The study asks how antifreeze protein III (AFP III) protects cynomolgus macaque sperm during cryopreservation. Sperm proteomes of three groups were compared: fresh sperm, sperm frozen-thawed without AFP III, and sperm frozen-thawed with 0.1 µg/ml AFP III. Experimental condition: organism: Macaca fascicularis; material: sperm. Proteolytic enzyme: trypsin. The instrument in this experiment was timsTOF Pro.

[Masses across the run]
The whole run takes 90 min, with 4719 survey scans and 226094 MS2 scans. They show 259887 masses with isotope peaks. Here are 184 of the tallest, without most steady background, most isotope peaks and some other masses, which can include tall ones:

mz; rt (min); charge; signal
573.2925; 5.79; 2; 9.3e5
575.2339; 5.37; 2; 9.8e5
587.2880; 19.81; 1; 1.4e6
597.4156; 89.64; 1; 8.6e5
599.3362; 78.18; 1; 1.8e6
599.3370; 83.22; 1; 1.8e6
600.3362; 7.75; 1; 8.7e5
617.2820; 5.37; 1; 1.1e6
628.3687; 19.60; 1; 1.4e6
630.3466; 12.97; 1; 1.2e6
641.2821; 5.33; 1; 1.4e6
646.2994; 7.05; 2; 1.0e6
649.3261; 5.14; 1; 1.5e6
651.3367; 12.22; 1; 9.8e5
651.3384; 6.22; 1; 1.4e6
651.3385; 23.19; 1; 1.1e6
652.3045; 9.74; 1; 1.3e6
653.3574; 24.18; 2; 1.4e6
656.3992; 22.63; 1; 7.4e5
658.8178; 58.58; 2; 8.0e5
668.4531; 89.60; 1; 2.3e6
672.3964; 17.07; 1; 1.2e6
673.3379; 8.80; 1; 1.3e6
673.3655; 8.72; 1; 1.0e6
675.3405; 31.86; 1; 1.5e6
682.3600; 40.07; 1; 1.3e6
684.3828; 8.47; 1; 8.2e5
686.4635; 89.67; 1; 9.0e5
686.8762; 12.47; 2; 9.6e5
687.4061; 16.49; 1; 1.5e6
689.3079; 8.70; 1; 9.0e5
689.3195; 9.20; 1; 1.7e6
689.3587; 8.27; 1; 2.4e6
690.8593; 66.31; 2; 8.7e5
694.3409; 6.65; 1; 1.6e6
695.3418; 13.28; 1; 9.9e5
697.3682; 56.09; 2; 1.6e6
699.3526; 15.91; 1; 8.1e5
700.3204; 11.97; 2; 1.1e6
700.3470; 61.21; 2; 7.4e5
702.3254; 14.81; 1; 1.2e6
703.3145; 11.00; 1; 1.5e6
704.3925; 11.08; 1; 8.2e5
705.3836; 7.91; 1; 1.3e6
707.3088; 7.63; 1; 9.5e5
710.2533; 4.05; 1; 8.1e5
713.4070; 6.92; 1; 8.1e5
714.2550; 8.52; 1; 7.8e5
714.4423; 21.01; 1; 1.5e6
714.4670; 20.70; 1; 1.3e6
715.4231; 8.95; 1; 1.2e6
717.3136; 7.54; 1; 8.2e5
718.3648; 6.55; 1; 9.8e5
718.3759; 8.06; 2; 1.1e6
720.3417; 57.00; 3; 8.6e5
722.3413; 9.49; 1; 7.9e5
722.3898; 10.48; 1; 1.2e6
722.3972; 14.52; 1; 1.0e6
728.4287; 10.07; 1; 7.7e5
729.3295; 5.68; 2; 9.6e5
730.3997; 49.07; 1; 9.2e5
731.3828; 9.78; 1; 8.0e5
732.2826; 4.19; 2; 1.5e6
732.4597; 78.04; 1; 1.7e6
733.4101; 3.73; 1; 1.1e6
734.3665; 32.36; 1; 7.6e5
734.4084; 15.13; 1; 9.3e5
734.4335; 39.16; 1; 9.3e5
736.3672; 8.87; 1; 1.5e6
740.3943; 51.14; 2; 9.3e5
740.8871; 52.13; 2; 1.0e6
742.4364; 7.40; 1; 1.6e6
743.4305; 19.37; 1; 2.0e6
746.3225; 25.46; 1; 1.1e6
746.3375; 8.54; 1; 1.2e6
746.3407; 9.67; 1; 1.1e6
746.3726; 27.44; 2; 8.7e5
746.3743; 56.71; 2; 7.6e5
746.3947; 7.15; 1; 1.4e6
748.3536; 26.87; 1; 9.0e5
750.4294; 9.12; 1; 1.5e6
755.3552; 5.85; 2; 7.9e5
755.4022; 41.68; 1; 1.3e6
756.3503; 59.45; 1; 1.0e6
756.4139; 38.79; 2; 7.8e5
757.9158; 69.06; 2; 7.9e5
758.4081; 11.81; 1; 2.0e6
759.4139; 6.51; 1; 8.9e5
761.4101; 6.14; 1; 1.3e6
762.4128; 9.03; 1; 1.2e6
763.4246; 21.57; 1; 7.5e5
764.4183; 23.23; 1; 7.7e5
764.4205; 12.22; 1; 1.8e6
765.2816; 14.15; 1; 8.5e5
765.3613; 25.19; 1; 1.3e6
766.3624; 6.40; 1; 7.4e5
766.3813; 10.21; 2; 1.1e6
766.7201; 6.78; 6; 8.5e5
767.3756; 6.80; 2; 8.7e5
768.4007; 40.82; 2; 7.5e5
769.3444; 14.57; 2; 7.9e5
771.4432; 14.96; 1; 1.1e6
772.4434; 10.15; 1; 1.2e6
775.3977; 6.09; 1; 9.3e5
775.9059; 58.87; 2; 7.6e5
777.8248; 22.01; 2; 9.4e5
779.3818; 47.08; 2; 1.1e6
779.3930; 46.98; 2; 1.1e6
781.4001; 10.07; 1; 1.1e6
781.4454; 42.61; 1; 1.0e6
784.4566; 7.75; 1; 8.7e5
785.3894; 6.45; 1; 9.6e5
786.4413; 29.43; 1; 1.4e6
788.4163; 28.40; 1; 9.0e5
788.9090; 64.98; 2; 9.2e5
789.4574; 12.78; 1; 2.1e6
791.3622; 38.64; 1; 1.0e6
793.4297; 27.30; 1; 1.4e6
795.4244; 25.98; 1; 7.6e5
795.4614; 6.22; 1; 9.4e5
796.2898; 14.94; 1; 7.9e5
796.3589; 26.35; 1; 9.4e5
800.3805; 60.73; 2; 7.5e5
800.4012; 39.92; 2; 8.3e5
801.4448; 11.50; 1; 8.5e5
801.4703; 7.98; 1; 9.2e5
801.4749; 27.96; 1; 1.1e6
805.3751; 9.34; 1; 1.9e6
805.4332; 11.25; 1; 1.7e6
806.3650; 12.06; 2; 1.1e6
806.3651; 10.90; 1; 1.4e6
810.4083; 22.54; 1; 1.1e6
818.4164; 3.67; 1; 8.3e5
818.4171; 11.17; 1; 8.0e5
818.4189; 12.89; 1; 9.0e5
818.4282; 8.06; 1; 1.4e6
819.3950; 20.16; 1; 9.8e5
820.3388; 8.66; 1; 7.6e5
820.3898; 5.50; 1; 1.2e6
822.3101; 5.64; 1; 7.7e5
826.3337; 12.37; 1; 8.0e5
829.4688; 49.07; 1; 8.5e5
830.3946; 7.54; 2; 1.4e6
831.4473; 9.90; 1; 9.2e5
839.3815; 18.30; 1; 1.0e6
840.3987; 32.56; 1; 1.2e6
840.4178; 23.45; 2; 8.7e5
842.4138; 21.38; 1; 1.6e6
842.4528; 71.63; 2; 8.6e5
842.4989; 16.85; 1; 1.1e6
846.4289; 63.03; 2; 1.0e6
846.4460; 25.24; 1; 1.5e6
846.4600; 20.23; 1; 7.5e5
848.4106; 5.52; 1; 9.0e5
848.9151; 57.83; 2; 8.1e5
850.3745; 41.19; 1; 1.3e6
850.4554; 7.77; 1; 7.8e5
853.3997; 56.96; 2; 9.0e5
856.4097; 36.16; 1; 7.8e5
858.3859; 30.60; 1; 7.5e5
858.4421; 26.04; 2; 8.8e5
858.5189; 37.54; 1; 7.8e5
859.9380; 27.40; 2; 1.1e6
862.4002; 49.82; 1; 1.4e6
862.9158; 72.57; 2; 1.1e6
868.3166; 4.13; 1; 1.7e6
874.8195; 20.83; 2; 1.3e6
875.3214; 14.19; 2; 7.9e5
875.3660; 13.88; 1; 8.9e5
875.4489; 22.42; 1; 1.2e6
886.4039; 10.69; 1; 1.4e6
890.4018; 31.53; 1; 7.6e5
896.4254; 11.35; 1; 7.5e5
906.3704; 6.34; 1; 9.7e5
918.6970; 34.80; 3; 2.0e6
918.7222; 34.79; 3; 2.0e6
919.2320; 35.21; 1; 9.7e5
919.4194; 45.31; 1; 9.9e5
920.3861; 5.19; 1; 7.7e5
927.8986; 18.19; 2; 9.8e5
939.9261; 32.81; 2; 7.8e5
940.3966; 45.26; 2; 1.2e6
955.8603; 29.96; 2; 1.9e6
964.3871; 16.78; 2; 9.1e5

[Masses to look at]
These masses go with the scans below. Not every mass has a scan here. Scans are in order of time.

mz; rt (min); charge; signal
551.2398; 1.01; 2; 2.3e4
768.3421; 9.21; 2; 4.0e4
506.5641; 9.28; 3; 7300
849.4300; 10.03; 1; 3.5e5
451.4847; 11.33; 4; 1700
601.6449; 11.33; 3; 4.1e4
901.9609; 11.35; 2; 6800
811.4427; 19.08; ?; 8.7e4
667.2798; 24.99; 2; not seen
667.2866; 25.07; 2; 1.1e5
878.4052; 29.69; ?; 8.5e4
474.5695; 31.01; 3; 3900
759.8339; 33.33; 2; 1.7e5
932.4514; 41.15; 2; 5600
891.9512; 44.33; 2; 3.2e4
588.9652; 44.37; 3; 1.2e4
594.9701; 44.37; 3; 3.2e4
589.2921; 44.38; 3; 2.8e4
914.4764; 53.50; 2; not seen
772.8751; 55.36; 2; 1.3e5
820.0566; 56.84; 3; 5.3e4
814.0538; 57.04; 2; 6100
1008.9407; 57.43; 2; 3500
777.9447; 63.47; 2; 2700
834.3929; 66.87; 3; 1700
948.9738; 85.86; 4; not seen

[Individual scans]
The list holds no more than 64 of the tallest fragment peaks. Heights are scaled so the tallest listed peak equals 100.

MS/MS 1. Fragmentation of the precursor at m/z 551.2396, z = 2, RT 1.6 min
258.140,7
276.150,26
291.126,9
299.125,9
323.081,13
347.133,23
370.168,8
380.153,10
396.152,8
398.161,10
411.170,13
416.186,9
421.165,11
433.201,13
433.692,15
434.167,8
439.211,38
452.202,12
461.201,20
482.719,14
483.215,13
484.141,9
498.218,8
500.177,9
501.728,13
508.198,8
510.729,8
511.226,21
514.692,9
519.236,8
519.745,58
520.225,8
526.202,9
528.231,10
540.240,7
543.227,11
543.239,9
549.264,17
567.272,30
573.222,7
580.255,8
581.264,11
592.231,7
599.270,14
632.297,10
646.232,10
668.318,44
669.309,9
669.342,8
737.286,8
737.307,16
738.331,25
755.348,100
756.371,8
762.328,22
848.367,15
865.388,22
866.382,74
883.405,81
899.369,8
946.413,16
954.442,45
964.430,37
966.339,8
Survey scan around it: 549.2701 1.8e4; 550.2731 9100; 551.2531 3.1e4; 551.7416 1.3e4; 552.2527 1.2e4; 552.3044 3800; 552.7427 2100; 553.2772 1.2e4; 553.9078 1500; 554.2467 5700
Candidate: M[Oxidation]AQSTQYEK, probability 0.99
Fragment ions:
258.14	y(2)-18
276.15	y(2)
347.13	b(3)
370.17	b(4)-64
421.17	int. QYE
433.20	y(7)-18^2+
433.69	y(7)-17^2+
434.17	b(4)
439.21	y(3)
549.26	y(4)-18
567.27	y(4)
599.27	b(6)-64
646.23	b(6)-17
668.32	y(5)
738.33	y(6)-17
755.35	y(6)
762.33	b(7)-64
865.39	y(7)-18
866.38	y(7)-17
883.41	y(7)
954.44	y(8)

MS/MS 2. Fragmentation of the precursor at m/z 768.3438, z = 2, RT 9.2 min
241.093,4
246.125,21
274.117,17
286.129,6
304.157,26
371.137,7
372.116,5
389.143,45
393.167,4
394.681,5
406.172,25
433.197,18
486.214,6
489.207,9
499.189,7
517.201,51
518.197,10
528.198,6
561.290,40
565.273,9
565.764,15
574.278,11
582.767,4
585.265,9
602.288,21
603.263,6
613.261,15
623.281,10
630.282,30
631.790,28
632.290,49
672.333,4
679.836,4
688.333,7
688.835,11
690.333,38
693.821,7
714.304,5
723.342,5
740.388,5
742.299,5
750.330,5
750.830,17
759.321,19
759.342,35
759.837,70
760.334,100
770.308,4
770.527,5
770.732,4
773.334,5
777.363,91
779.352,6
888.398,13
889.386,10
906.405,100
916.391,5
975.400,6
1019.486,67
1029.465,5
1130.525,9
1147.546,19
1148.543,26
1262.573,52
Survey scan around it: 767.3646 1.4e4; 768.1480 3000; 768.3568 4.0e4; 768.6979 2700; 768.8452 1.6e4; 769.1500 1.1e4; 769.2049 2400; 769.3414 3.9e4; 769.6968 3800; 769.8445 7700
Candidate: C[Carbamidomethyl]LDQLESEKEER, probability 0.99
Fragment ions:
246.13	a(2)
274.12	b(2)
304.16	y(2)
371.14	b(3)-18
389.14	b(3)
433.20	y(3)
486.21	int. DQLE
489.21	a(4)
499.19	b(4)-18
517.20	b(4)
561.29	y(4)
565.27	y(9)-18^2+
565.76	y(9)-17^2+
574.28	y(9)^2+
602.29	a(5)
613.26	b(5)-17
623.28	y(10)-17^2+
630.28	b(5)
631.79	y(10)^2+
672.33	y(5)-18
688.33	y(11)^2+
688.84	y(11)^2+ 13C
690.33	y(5)
742.30	b(6)-17
759.32	b(6)
759.34	precursor-18^2+
759.84	precursor-17^2+
760.33	y(6)-17
777.36	y(6)
888.40	y(7)-18
889.39	y(7)-17
906.41	y(7)
975.40	b(8)
1019.49	y(8)
1130.53	y(9)-17
1147.55	y(9)
1148.54	y(9) 13C
1262.57	y(10)

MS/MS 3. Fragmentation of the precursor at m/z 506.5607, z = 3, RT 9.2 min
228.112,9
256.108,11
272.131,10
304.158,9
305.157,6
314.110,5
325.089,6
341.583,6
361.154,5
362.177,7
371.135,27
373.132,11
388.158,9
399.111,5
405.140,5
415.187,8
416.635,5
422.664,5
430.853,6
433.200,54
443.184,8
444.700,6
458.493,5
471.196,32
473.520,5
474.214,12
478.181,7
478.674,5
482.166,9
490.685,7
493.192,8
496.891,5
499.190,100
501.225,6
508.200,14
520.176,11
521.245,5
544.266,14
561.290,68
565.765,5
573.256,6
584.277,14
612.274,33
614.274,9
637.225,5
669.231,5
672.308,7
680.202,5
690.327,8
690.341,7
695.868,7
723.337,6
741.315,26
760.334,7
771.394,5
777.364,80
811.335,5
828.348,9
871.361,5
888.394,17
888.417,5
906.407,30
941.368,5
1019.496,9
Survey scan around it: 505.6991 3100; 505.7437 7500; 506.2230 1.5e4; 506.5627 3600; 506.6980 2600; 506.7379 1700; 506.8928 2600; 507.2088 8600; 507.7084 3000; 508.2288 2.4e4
Relative to scan 2, the neutral mass is about 18.01 Da lighter. The peaks in common include that scan's y(2), y(3), y(4), y(5), y(6), y(7) and y(8). Moved by the same mass: scan 2's b(3) to 371.14, b(4) to 499.19, b(5) to 612.27, b(6) to 741.32.
Candidate: C[Carbamidomethyl]LD[Dehydrated]QLESEKEER, probability 0.80
Fragment ions:
256.11	b(2)-18
304.16	y(2)
371.14	b(3)
415.19	y(3)-18
433.20	y(3)
444.70	y(7)-18^2+
471.20	a(4)
474.21	int. ESEK
482.17	b(4)-17
499.19	b(4)
544.27	y(4)-17
561.29	y(4)
565.77	y(9)-17^2+
584.28	a(5)
612.27	b(5)
614.27	y(10)-17^2+
690.34	y(5)
741.32	b(6)
760.33	y(6)-17
777.36	y(6)
828.35	b(7)
888.39	y(7)-18
906.41	y(7)
1019.50	y(8)

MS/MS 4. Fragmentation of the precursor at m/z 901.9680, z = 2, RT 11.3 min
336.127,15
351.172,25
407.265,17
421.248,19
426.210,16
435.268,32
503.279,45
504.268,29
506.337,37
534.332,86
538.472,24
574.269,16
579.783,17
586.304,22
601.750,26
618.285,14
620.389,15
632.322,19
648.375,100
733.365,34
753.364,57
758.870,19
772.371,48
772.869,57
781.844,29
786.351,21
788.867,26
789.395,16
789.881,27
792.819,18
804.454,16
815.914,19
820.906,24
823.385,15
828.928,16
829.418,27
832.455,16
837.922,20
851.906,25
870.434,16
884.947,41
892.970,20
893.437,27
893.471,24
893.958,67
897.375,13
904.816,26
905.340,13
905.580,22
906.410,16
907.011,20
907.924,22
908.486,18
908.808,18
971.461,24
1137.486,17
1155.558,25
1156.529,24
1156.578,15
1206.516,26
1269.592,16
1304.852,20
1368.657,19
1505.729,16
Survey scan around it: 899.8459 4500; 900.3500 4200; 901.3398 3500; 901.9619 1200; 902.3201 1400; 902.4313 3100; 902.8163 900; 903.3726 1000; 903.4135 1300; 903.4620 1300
Candidate: LLAHVNPSTHTENELK, probability 0.99
Fragment ions:
351.17	int. HVN
421.25	int. LAHV
435.27	b(4)
503.28	y(4)
506.34	a(5)
534.33	b(5)
586.30	b(11)^2+
632.32	y(5)
648.38	b(6)
733.37	y(6)
753.36	y(13)^2+
772.37	b(14)^2+
772.87	b(14)^2+ 13C
788.87	y(14)^2+
828.93	b(15)^2+
832.46	b(8)
870.43	y(7)
892.97	precursor-18^2+
893.47	precursor-17^2+
971.46	y(8)
1155.56	y(10)
1269.59	y(11)
1368.66	y(12)
1505.73	y(13)

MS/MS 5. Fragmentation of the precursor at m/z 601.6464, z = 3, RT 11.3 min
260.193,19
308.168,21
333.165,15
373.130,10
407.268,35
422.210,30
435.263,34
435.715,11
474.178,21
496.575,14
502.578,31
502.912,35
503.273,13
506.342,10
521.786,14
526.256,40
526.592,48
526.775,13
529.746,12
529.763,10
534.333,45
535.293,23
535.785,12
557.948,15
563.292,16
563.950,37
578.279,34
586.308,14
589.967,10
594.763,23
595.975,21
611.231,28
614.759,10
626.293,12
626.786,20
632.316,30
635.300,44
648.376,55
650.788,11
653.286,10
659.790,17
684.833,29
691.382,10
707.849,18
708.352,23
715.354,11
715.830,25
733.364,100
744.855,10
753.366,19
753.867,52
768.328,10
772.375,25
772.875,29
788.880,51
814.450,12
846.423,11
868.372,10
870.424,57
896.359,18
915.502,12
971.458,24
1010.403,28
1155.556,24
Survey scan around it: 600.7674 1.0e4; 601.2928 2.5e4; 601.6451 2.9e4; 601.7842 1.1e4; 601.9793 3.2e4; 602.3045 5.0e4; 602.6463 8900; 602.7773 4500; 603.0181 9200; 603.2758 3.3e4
Same neutral mass as scan 4, at another charge and at about the same time. The peaks in common include that scan's y(4), y(5), y(6), y(7), y(8), y(10), y(13)^2+ and y(14)^2+.
Candidate: LLAHVNPSTHTENELK, probability 0.99
Fragment ions:
260.19	y(2)
308.17	int. AHV
373.13	int. ENE
422.21	int. AHVN
435.26	b(4)
435.72	y(7)^2+
474.18	int. TENE
502.58	y(13)^3+
502.91	y(13)^3+ 13C
503.27	y(4)
506.34	a(5)
526.26	y(14)^3+
526.59	y(14)^3+ 13C
526.78	b(10)-18^2+
534.33	b(5)
535.79	b(10)^2+
563.95	y(15)^3+
578.28	y(10)^2+
586.31	b(11)^2+
595.98	precursor-17^3+
626.29	y(11)-18^2+
626.79	y(11)-17^2+
632.32	y(5)
635.30	y(11)^2+
648.38	b(6)
653.29	int. PSTHTE
684.83	y(12)^2+
707.85	b(13)^2+
708.35	b(13)^2+ 13C
715.35	y(6)-18
733.36	y(6)
744.86	y(13)-17^2+
753.37	y(13)^2+
772.38	b(14)^2+
772.88	b(14)^2+ 13C
788.88	y(14)^2+
814.45	b(8)-18
870.42	y(7)
915.50	b(9)-18
971.46	y(8)
1155.56	y(10)

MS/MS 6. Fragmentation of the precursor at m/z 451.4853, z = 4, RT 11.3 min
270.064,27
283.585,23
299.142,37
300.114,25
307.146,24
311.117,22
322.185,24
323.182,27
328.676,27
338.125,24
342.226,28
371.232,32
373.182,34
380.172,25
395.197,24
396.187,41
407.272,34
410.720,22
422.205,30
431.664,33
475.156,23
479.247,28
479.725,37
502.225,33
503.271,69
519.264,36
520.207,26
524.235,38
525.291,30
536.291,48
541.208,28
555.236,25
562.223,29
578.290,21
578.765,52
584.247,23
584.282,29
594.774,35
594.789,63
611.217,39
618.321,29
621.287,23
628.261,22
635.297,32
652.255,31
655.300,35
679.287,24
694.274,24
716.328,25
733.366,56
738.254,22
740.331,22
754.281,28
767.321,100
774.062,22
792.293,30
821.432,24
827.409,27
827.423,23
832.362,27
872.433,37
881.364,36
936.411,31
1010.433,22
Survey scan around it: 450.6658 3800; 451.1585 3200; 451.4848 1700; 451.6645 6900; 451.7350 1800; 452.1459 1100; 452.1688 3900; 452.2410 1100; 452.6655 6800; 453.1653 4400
Same neutral mass as scan 5, in a different charge state and at about the same time. Shared peaks include that scan's y(6), y(10)^2+ and y(11)^2+.
Candidate: LLAHVNPSTHTENELK, probability 0.60
Fragment ions:
371.23	y(3)-18
578.29	y(10)^2+
635.30	y(11)^2+
733.37	y(6)

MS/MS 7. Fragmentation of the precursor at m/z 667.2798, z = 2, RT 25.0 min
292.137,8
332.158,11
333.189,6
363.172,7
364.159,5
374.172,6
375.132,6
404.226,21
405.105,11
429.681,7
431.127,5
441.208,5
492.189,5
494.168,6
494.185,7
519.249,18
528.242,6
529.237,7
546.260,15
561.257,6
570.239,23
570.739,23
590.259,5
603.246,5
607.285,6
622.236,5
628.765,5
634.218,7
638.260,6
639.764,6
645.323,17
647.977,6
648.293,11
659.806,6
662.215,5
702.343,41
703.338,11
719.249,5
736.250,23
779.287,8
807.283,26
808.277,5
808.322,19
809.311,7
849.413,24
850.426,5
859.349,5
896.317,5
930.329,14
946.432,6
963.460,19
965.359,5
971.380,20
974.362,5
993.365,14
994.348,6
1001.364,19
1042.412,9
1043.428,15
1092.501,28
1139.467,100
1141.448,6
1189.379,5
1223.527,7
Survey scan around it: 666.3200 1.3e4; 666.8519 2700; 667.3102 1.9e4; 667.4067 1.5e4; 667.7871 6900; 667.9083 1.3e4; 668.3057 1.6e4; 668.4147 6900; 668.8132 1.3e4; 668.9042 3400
Candidate: GHPAYC[Carbamidomethyl]EDAWK, probability 0.99
Fragment ions:
292.14	b(3)
332.16	int. PAY
333.19	y(2)
363.17	b(4)
404.23	y(3)
405.11	int. C[Carbamidomethyl]ED
519.25	y(4)
570.24	y(9)^2+
570.74	y(9)^2+ 13C
648.29	y(5)
736.25	int. PAYC[Carbamidomethyl]ED
808.32	y(6)
930.33	b(8)
971.38	y(7)
1001.36	b(9)
1042.41	y(8)
1139.47	y(9)

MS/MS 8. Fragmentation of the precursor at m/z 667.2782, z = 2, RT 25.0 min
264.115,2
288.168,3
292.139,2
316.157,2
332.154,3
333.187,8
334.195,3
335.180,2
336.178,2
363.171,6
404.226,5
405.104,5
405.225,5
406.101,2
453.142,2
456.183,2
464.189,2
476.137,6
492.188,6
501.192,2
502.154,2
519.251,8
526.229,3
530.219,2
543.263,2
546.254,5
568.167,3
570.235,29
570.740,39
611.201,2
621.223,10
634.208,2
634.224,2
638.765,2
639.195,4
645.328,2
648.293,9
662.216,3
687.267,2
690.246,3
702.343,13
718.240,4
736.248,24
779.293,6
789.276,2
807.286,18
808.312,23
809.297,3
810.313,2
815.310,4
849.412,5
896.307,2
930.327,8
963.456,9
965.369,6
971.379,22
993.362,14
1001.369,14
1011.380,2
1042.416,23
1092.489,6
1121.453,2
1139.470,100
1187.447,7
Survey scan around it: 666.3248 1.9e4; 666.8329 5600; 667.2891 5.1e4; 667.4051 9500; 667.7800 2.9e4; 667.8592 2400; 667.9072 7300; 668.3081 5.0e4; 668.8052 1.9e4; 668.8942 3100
The same precursor as scan 7 and at about the same time. The peaks in common include scan 7's y(3), y(4), y(5), y(6), y(7), y(8), y(9) and y(9)^2+.
Candidate: GHPAYC[Carbamidomethyl]EDAWK, probability 0.99
Fragment ions:
292.14	b(3)
316.16	y(2)-17
333.19	y(2)
335.18	a(4)
363.17	b(4)
404.23	y(3)
405.10	int. C[Carbamidomethyl]ED
453.14	int. YC[Carbamidomethyl]E
476.14	int. C[Carbamidomethyl]EDA
492.19	b(9)-18^2+
501.19	b(9)^2+
519.25	y(4)
526.23	b(5)
568.17	int. YC[Carbamidomethyl]ED
570.24	y(9)^2+
570.74	y(9)^2+ 13C
621.22	int. PAYC[Carbamidomethyl]E
638.77	y(10)^2+
648.29	y(5)
736.25	int. PAYC[Carbamidomethyl]ED
808.31	y(6)
815.31	b(7)
930.33	b(8)
971.38	y(7)
1001.37	b(9)
1042.42	y(8)
1121.45	y(9)-18
1139.47	y(9)
1187.45	b(10)

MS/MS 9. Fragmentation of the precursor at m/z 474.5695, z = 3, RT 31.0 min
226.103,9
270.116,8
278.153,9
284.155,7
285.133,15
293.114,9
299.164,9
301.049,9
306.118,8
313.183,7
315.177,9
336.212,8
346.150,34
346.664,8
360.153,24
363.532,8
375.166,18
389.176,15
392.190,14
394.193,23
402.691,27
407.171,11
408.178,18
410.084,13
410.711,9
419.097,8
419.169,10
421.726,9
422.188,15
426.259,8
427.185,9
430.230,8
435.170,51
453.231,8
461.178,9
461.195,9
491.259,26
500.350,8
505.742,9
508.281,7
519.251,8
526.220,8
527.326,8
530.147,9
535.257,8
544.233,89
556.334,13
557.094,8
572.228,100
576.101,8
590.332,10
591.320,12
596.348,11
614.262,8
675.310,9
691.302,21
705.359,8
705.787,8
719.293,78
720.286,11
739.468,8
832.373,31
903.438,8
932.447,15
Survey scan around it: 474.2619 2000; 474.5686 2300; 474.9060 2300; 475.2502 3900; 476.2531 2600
Candidate: [Glu->pyro-Glu]-EWHHFLVVNMK, probability 0.75
Fragment ions:
270.12	a(2)
278.15	y(2)
313.18	int. VVN
360.15	b(5)^2+
375.17	y(3)-17
392.19	y(3)
407.17	a(3)
422.19	int. HHF
435.17	b(3)
461.20	int. WHH
491.26	y(4)
544.23	a(4)
572.23	b(4)
590.33	y(5)
691.30	a(5)
719.29	b(5)
832.37	b(6)

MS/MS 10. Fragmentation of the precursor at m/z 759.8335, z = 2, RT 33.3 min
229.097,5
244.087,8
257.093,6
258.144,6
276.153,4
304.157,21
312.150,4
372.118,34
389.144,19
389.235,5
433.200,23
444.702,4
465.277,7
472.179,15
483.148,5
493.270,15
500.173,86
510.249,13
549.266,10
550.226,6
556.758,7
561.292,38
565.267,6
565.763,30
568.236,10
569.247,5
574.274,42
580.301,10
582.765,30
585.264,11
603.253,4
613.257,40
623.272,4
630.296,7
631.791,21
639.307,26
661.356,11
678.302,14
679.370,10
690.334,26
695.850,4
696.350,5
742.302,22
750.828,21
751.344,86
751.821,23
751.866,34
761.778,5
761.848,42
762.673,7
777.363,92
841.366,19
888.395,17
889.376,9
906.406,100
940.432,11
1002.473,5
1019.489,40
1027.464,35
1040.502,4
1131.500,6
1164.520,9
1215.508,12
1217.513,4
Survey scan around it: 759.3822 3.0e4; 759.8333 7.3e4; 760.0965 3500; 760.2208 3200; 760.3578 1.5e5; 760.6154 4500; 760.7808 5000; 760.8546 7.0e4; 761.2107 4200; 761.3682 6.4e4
Candidate: no confident match

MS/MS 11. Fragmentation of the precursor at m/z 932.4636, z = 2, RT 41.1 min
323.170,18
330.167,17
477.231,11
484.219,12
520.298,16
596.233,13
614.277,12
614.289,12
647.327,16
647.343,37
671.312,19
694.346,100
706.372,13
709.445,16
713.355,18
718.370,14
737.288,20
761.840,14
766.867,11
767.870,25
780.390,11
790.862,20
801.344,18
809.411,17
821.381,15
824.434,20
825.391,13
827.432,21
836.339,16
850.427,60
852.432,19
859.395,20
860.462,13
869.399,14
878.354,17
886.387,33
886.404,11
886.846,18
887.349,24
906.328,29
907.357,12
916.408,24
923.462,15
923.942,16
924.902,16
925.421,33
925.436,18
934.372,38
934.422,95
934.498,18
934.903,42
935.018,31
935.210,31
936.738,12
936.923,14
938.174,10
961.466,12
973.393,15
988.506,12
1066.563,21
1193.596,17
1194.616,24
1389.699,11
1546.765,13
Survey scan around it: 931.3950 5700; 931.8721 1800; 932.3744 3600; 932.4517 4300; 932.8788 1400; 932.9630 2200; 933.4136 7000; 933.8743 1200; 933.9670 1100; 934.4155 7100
Candidate: SEIFHGQSFLATGSNLR, probability 0.99
Fragment ions:
330.17	b(3)
477.23	b(4)
614.29	b(5)
647.34	y(6)
671.31	b(6)
694.35	y(13)^2+
718.37	y(7)
824.43	y(15)^2+
886.40	b(8)
923.46	precursor-18^2+
923.94	precursor-17^2+

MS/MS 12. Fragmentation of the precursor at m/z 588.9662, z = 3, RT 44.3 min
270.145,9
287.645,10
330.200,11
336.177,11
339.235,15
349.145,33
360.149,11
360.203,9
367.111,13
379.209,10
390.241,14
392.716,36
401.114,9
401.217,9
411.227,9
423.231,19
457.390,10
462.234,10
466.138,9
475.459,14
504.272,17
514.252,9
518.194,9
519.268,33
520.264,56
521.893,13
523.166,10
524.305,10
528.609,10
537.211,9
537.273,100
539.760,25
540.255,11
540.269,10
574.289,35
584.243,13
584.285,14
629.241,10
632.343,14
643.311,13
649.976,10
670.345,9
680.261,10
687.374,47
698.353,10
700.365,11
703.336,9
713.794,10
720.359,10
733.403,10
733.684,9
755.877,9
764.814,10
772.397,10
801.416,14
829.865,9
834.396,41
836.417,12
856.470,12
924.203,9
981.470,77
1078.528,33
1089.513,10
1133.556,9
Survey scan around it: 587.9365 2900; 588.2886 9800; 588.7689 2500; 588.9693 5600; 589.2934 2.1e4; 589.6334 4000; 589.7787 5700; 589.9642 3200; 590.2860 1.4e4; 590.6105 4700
Candidate: no reliable match

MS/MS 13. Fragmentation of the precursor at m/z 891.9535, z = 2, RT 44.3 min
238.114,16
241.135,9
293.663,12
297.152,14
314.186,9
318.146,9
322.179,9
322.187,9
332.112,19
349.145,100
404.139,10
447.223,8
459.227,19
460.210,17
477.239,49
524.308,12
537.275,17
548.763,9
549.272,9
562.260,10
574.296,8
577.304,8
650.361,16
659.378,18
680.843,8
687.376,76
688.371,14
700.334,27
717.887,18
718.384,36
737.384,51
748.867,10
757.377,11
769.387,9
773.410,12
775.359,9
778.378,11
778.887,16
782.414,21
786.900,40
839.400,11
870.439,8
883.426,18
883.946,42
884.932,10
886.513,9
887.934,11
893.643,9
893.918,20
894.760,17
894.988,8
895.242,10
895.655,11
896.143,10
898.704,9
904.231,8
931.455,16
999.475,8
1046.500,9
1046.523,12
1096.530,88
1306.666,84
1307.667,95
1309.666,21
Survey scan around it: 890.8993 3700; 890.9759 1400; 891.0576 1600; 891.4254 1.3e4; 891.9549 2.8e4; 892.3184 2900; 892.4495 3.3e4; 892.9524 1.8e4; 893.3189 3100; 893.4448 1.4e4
Candidate: YGQKPLPFDSLNTFR, probability 0.99
Fragment ions:
322.19	y(2)
349.15	b(3)
459.23	b(4)-18
460.21	b(4)-17
477.24	b(4)
537.28	y(4)
548.76	y(9)^2+
574.30	b(5)
650.36	y(5)
659.38	a(6)
680.84	b(12)^2+
687.38	b(6)
717.89	y(12)^2+
737.38	y(6)
773.41	y(13)-17^2+
883.43	precursor-17^2+
999.48	y(8)
1046.52	b(9)
1096.53	y(9)
1306.67	y(11)
1307.67	y(11) 13C

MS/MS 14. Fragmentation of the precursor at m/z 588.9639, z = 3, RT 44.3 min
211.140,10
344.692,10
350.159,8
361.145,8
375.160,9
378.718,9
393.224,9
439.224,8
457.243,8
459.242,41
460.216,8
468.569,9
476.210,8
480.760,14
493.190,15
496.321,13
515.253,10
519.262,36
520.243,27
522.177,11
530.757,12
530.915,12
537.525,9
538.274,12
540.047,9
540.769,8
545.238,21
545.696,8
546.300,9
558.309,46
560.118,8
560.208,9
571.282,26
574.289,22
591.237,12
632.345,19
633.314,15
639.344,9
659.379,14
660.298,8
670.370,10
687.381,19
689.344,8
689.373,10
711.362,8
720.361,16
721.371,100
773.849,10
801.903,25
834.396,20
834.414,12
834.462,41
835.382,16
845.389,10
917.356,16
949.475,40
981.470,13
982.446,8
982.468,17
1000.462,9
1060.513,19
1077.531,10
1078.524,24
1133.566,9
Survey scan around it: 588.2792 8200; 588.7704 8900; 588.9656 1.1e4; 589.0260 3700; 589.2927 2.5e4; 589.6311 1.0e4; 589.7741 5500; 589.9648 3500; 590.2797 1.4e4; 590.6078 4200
Candidate: YGQKPLPFDSLNT[Dehydrated]FR, probability 0.35
Fragment ions:
457.24	b(8)-18^2+
459.24	b(4)-18
460.22	b(4)-17
515.25	b(9)-17^2+
519.26	y(4)
530.76	y(9)-18^2+
546.30	a(5)
574.29	b(5)
632.35	y(5)
659.38	a(6)
687.38	b(6)
834.41	y(7)
981.47	y(8)
1060.51	y(9)-18
1078.52	y(9)
1133.57	b(10)

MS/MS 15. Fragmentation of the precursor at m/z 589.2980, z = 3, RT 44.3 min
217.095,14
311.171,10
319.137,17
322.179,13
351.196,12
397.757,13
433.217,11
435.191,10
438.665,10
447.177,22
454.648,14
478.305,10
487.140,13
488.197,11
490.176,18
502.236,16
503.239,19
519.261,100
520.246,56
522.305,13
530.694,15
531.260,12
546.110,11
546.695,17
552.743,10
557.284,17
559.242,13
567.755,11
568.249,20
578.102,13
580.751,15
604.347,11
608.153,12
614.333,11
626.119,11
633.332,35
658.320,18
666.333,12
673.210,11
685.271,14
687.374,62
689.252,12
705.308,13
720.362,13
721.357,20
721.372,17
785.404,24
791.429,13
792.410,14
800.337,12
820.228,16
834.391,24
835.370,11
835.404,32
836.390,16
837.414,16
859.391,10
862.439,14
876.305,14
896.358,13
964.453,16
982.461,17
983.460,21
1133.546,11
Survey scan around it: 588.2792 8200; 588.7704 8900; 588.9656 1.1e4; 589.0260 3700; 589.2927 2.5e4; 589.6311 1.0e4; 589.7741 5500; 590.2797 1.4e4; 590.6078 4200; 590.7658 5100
Candidate: YGQKPLPFDSLN[Ammonia-loss]TFR, probability 0.40
Fragment ions:
322.18	y(2)
502.24	y(4)-18
520.25	y(4)
531.26	y(9)-18^2+
633.33	y(5)
687.37	b(6)
720.36	y(6)
835.40	y(7)
964.45	y(8)-18
982.46	y(8)
983.46	y(8) 13C
1133.55	b(10)

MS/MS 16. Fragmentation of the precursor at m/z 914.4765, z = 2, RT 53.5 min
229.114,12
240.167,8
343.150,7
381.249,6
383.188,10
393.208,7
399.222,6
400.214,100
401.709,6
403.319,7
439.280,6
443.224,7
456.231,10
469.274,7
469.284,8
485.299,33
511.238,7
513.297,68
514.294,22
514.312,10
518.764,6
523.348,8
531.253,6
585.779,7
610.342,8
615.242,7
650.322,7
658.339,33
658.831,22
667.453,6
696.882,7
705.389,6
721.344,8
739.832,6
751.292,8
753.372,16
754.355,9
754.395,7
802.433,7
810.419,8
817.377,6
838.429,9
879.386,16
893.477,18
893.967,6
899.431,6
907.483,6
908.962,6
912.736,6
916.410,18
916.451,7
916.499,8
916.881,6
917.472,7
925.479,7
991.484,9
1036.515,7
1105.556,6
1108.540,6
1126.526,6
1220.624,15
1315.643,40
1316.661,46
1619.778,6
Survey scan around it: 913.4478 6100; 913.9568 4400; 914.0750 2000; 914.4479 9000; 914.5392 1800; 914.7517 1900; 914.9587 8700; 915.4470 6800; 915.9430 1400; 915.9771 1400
Candidate: VEK[Carbamyl]IPGGIIEDSC[Carbamidomethyl]VLR, probability 0.30 or [Carbamyl]-VEKIPGGIIEDSC[Carbamidomethyl]VLR, probability 0.05
Fragment ions (best match):
229.11	b(2)
383.19	b(3)-17
400.21	b(3)
485.30	a(4)
513.30	b(4)
610.34	b(5)
658.34	y(12)^2+
721.34	b(13)^2+
991.48	y(8)
1315.64	y(12)

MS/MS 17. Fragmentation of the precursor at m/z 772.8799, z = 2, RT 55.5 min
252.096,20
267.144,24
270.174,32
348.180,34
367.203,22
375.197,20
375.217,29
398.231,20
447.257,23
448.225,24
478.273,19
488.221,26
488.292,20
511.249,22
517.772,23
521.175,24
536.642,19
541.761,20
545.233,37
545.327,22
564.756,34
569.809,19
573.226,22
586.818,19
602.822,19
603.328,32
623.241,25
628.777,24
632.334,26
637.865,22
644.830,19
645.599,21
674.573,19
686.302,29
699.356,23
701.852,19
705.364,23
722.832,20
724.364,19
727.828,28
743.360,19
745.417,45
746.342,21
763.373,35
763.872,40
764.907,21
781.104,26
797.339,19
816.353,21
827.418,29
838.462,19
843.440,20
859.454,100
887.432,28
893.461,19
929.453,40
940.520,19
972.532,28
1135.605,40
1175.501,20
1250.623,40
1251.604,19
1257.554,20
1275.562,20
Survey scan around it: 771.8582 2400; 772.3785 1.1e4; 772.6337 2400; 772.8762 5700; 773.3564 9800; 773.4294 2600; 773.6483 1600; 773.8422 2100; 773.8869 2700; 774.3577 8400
Candidate: FFN[Deamidated]YINLNAVSNK, probability 0.99
Fragment ions:
447.26	y(4)
478.27	y(9)-17^2+
545.23	a(4)
573.23	b(4)
632.33	y(6)
699.36	y(12)^2+
745.42	y(7)
763.87	precursor-18^2+
859.45	y(8)
972.53	y(9)
1135.61	y(10)
1250.62	y(11)

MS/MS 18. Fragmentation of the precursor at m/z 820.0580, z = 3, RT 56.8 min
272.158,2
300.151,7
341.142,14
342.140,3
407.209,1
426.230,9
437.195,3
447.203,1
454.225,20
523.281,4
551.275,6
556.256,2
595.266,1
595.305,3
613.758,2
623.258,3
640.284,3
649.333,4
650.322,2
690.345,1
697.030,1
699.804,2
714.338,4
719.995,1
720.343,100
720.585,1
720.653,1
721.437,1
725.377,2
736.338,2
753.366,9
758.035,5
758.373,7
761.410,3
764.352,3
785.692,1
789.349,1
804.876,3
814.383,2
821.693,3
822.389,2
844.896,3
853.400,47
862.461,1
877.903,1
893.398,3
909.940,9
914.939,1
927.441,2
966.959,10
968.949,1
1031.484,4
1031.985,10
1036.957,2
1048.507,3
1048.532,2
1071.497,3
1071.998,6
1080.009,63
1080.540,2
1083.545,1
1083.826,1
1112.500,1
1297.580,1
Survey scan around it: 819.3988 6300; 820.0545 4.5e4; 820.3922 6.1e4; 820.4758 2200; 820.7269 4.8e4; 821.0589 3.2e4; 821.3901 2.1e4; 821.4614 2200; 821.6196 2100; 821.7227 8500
Candidate: DAIPENLPPLTADFAEDKDVC[Carbamidomethyl]K, probability 0.99
Fragment ions:
272.16	a(3)
300.15	b(3)
341.14	int. PEN
447.20	y(7)^2+
454.23	int. IPEN
551.28	int. PENLP
556.26	y(9)^2+
595.31	int. PPLTAD
613.76	y(10)^2+
623.26	b(6)-17
640.28	b(6)
649.33	y(5)
699.80	y(12)^2+
720.34	y(19)^3+
725.38	a(7)
736.34	b(7)-17
753.37	b(7)
758.04	y(20)^3+
758.37	y(20)^3+ 13C
764.35	y(6)
804.88	y(14)^2+
814.38	precursor-17^3+
844.90	y(15)-17^2+
853.40	y(15)^2+
893.40	y(7)
909.94	y(16)^2+
966.96	y(17)^2+
1031.48	y(18)^2+
1031.99	y(18)^2+ 13C
1071.50	y(19)-17^2+
1072.00	y(19)-17^2+ 13C
1080.01	y(19)^2+
1297.58	y(11)

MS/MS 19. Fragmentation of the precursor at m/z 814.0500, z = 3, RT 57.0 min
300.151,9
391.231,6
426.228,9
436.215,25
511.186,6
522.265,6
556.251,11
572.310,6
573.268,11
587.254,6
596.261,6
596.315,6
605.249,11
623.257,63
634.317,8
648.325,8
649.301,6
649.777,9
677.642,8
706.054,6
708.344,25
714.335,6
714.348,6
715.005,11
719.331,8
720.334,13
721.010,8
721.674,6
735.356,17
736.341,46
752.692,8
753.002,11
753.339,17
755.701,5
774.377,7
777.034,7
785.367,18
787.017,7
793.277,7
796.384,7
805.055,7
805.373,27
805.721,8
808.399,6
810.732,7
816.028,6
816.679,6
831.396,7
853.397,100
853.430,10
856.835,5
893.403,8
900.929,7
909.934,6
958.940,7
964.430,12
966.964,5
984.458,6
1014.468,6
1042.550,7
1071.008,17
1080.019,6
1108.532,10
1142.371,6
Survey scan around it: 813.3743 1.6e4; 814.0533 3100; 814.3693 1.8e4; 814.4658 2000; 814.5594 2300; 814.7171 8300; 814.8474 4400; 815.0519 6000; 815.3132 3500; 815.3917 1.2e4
Candidate: DAIPE[Dehydrated]NLPPLTADFAEDKDVC[Carbamidomethyl]K, probability 0.40
Fragment ions:
300.15	b(3)
436.22	int. IPE[Dehydrated]N
556.25	y(9)^2+
605.25	b(6)-17
714.34	y(19)^3+
735.36	b(7)
853.40	y(15)^2+
893.40	y(7)
900.93	y(16)-18^2+
909.93	y(16)^2+
964.43	y(8)
966.96	y(17)^2+
1042.55	b(10)
1071.01	y(19)^2+

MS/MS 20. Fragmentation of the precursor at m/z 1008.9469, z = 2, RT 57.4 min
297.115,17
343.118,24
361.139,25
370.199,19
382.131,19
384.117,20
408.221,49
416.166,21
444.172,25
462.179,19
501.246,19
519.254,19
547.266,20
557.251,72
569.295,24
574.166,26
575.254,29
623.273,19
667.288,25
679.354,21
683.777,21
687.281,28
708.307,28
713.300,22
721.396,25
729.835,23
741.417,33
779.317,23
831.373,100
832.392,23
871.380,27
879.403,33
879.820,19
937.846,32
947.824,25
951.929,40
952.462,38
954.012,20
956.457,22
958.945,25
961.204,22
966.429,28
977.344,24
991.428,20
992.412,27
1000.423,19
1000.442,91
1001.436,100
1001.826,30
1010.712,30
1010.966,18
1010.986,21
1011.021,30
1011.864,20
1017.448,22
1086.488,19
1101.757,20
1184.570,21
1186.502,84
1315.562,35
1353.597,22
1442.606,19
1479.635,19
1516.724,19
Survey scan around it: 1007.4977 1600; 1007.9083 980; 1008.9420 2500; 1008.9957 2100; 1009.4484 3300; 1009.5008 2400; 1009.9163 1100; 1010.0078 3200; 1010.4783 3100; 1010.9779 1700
Candidate: DGSTTLQQWDDFSQFNK, probability 0.80
Fragment ions:
343.12	b(4)-18
361.14	b(4)
408.22	y(3)
444.17	b(5)-18
462.18	b(5)
519.25	y(4)-17
547.27	a(6)
557.25	b(6)-18
575.25	b(6)
713.30	y(11)-17^2+
831.37	b(8)
879.40	y(14)^2+
1000.44	y(8)
1017.45	b(9)
1186.50	y(9)
1442.61	y(11)

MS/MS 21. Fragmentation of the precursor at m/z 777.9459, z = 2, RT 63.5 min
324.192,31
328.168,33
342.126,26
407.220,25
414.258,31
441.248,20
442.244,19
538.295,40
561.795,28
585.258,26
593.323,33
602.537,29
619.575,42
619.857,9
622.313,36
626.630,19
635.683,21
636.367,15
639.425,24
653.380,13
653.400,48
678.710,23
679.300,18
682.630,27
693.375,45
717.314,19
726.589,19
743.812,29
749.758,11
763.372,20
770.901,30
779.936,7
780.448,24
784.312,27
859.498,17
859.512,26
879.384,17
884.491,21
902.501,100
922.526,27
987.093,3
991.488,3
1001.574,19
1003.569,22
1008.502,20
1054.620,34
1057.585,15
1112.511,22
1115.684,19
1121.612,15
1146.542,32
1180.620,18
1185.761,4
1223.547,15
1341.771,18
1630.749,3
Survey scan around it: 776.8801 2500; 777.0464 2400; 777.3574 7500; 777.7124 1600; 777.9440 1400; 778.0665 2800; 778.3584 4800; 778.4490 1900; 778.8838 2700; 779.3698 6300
Candidate: NVNILVPITWK[Carbamyl]SK, probability 0.25 or NVNILVPITWKSK[Carbamyl], probability 0.15
Fragment ions (best match):
328.17	b(3)
441.25	b(4)
636.37	b(6)-17
653.40	b(6)
884.49	y(7)-18
902.50	y(7)
1001.57	y(8)
1341.77	y(11)

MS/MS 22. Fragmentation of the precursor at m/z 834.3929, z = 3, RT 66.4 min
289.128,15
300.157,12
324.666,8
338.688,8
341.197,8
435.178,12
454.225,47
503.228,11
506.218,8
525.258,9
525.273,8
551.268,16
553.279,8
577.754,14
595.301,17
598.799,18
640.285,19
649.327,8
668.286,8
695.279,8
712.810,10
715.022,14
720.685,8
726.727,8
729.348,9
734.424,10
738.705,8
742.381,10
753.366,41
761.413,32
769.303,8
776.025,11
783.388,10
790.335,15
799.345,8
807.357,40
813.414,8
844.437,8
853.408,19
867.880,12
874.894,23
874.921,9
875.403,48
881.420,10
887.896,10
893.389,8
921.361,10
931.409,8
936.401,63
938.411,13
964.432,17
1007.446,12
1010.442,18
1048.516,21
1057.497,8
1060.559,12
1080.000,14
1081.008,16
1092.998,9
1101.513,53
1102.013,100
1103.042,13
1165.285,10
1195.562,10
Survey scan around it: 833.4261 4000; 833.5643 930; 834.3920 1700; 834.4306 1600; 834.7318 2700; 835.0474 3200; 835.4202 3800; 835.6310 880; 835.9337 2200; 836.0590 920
Candidate: DAIPENLPPLTADFAEDK[Carbamyl]DVC[Carbamidomethyl]K, probability 0.30 or DAIPENLPPLTADFAEDKDVC[Carbamidomethyl]K[Carbamyl], probability 0.05
Fragment ions (best match):
289.13	y(2)-18
300.16	b(3)
454.23	int. IPEN
503.23	y(4)-18
577.75	y(9)^2+
595.30	int. PPLTAD
640.29	b(6)
712.81	y(12)-17^2+
753.37	b(7)
790.34	y(6)-17
807.36	y(6)
874.92	y(15)^2+
936.40	y(7)
1007.45	y(8)
1060.56	b(10)
1093.00	y(19)-17^2+
1101.51	y(19)^2+
1102.01	y(19)^2+ 13C

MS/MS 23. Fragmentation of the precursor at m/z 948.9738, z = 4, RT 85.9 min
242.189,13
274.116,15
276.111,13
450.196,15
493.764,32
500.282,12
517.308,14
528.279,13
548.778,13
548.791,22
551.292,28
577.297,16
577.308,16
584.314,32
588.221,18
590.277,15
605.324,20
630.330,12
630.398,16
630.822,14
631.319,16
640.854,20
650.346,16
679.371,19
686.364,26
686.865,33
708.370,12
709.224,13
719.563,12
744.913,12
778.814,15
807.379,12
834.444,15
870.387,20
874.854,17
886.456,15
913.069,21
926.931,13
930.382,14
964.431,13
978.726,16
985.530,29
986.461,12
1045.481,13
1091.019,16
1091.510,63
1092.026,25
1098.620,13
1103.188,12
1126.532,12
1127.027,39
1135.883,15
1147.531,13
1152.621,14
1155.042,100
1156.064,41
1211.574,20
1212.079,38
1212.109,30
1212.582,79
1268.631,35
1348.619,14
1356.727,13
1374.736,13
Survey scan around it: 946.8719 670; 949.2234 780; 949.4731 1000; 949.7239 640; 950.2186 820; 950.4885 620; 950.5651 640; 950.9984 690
Candidate: FLKPPSSEVLC[Carbamidomethyl]ILGAGVQAYSHYEIFTEQFSFK, probability 0.90
Fragment ions:
528.28	y(4)
686.36	b(12)^2+
686.87	b(12)^2+ 13C
886.46	b(8)
985.53	b(9)
1091.02	y(18)^2+
1098.62	b(10)
1103.19	y(29)^3+
1126.53	y(19)^2+
1155.04	y(20)^2+
1211.57	y(21)^2+
1212.08	y(21)^2+ 13C
1212.58	y(21)^2+ 13C2

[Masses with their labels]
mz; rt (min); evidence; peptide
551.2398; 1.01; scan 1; M[Oxidation]AQSTQYEK
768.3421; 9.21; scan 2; C[Carbamidomethyl]LDQLESEKEER
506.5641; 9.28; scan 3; C[Carbamidomethyl]LD[Dehydrated]QLESEKEER (uncertain)
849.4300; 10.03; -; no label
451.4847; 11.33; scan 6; LLAHVNPSTHTENELK (uncertain)
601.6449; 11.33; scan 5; LLAHVNPSTHTENELK
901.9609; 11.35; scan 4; LLAHVNPSTHTENELK
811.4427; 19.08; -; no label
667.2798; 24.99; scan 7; GHPAYC[Carbamidomethyl]EDAWK
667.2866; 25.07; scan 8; GHPAYC[Carbamidomethyl]EDAWK
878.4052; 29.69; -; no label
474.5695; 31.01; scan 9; [Glu->pyro-Glu]-EWHHFLVVNMK (uncertain)
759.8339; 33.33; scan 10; no label
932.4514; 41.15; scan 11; SEIFHGQSFLATGSNLR
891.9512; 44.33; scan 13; YGQKPLPFDSLNTFR
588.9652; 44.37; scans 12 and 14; YGQKPLPFDSLNT[Dehydrated]FR (only a guess)
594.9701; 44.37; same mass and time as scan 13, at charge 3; YGQKPLPFDSLNTFR
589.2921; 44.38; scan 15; YGQKPLPFDSLN[Ammonia-loss]TFR (only a guess)
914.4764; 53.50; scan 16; VEK[Carbamyl]IPGGIIEDSC[Carbamidomethyl]VLR (only a guess)
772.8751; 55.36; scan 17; FFN[Deamidated]YINLNAVSNK
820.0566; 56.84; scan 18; DAIPENLPPLTADFAEDKDVC[Carbamidomethyl]K
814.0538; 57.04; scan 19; DAIPE[Dehydrated]NLPPLTADFAEDKDVC[Carbamidomethyl]K (only a guess)
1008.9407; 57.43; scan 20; DGSTTLQQWDDFSQFNK (uncertain)
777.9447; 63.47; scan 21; NVNILVPITWK[Carbamyl]SK (only a guess)
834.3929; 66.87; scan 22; DAIPENLPPLTADFAEDK[Carbamyl]DVC[Carbamidomethyl]K (only a guess)
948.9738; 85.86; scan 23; FLKPPSSEVLC[Carbamidomethyl]ILGAGVQAYSHYEIFTEQFSFK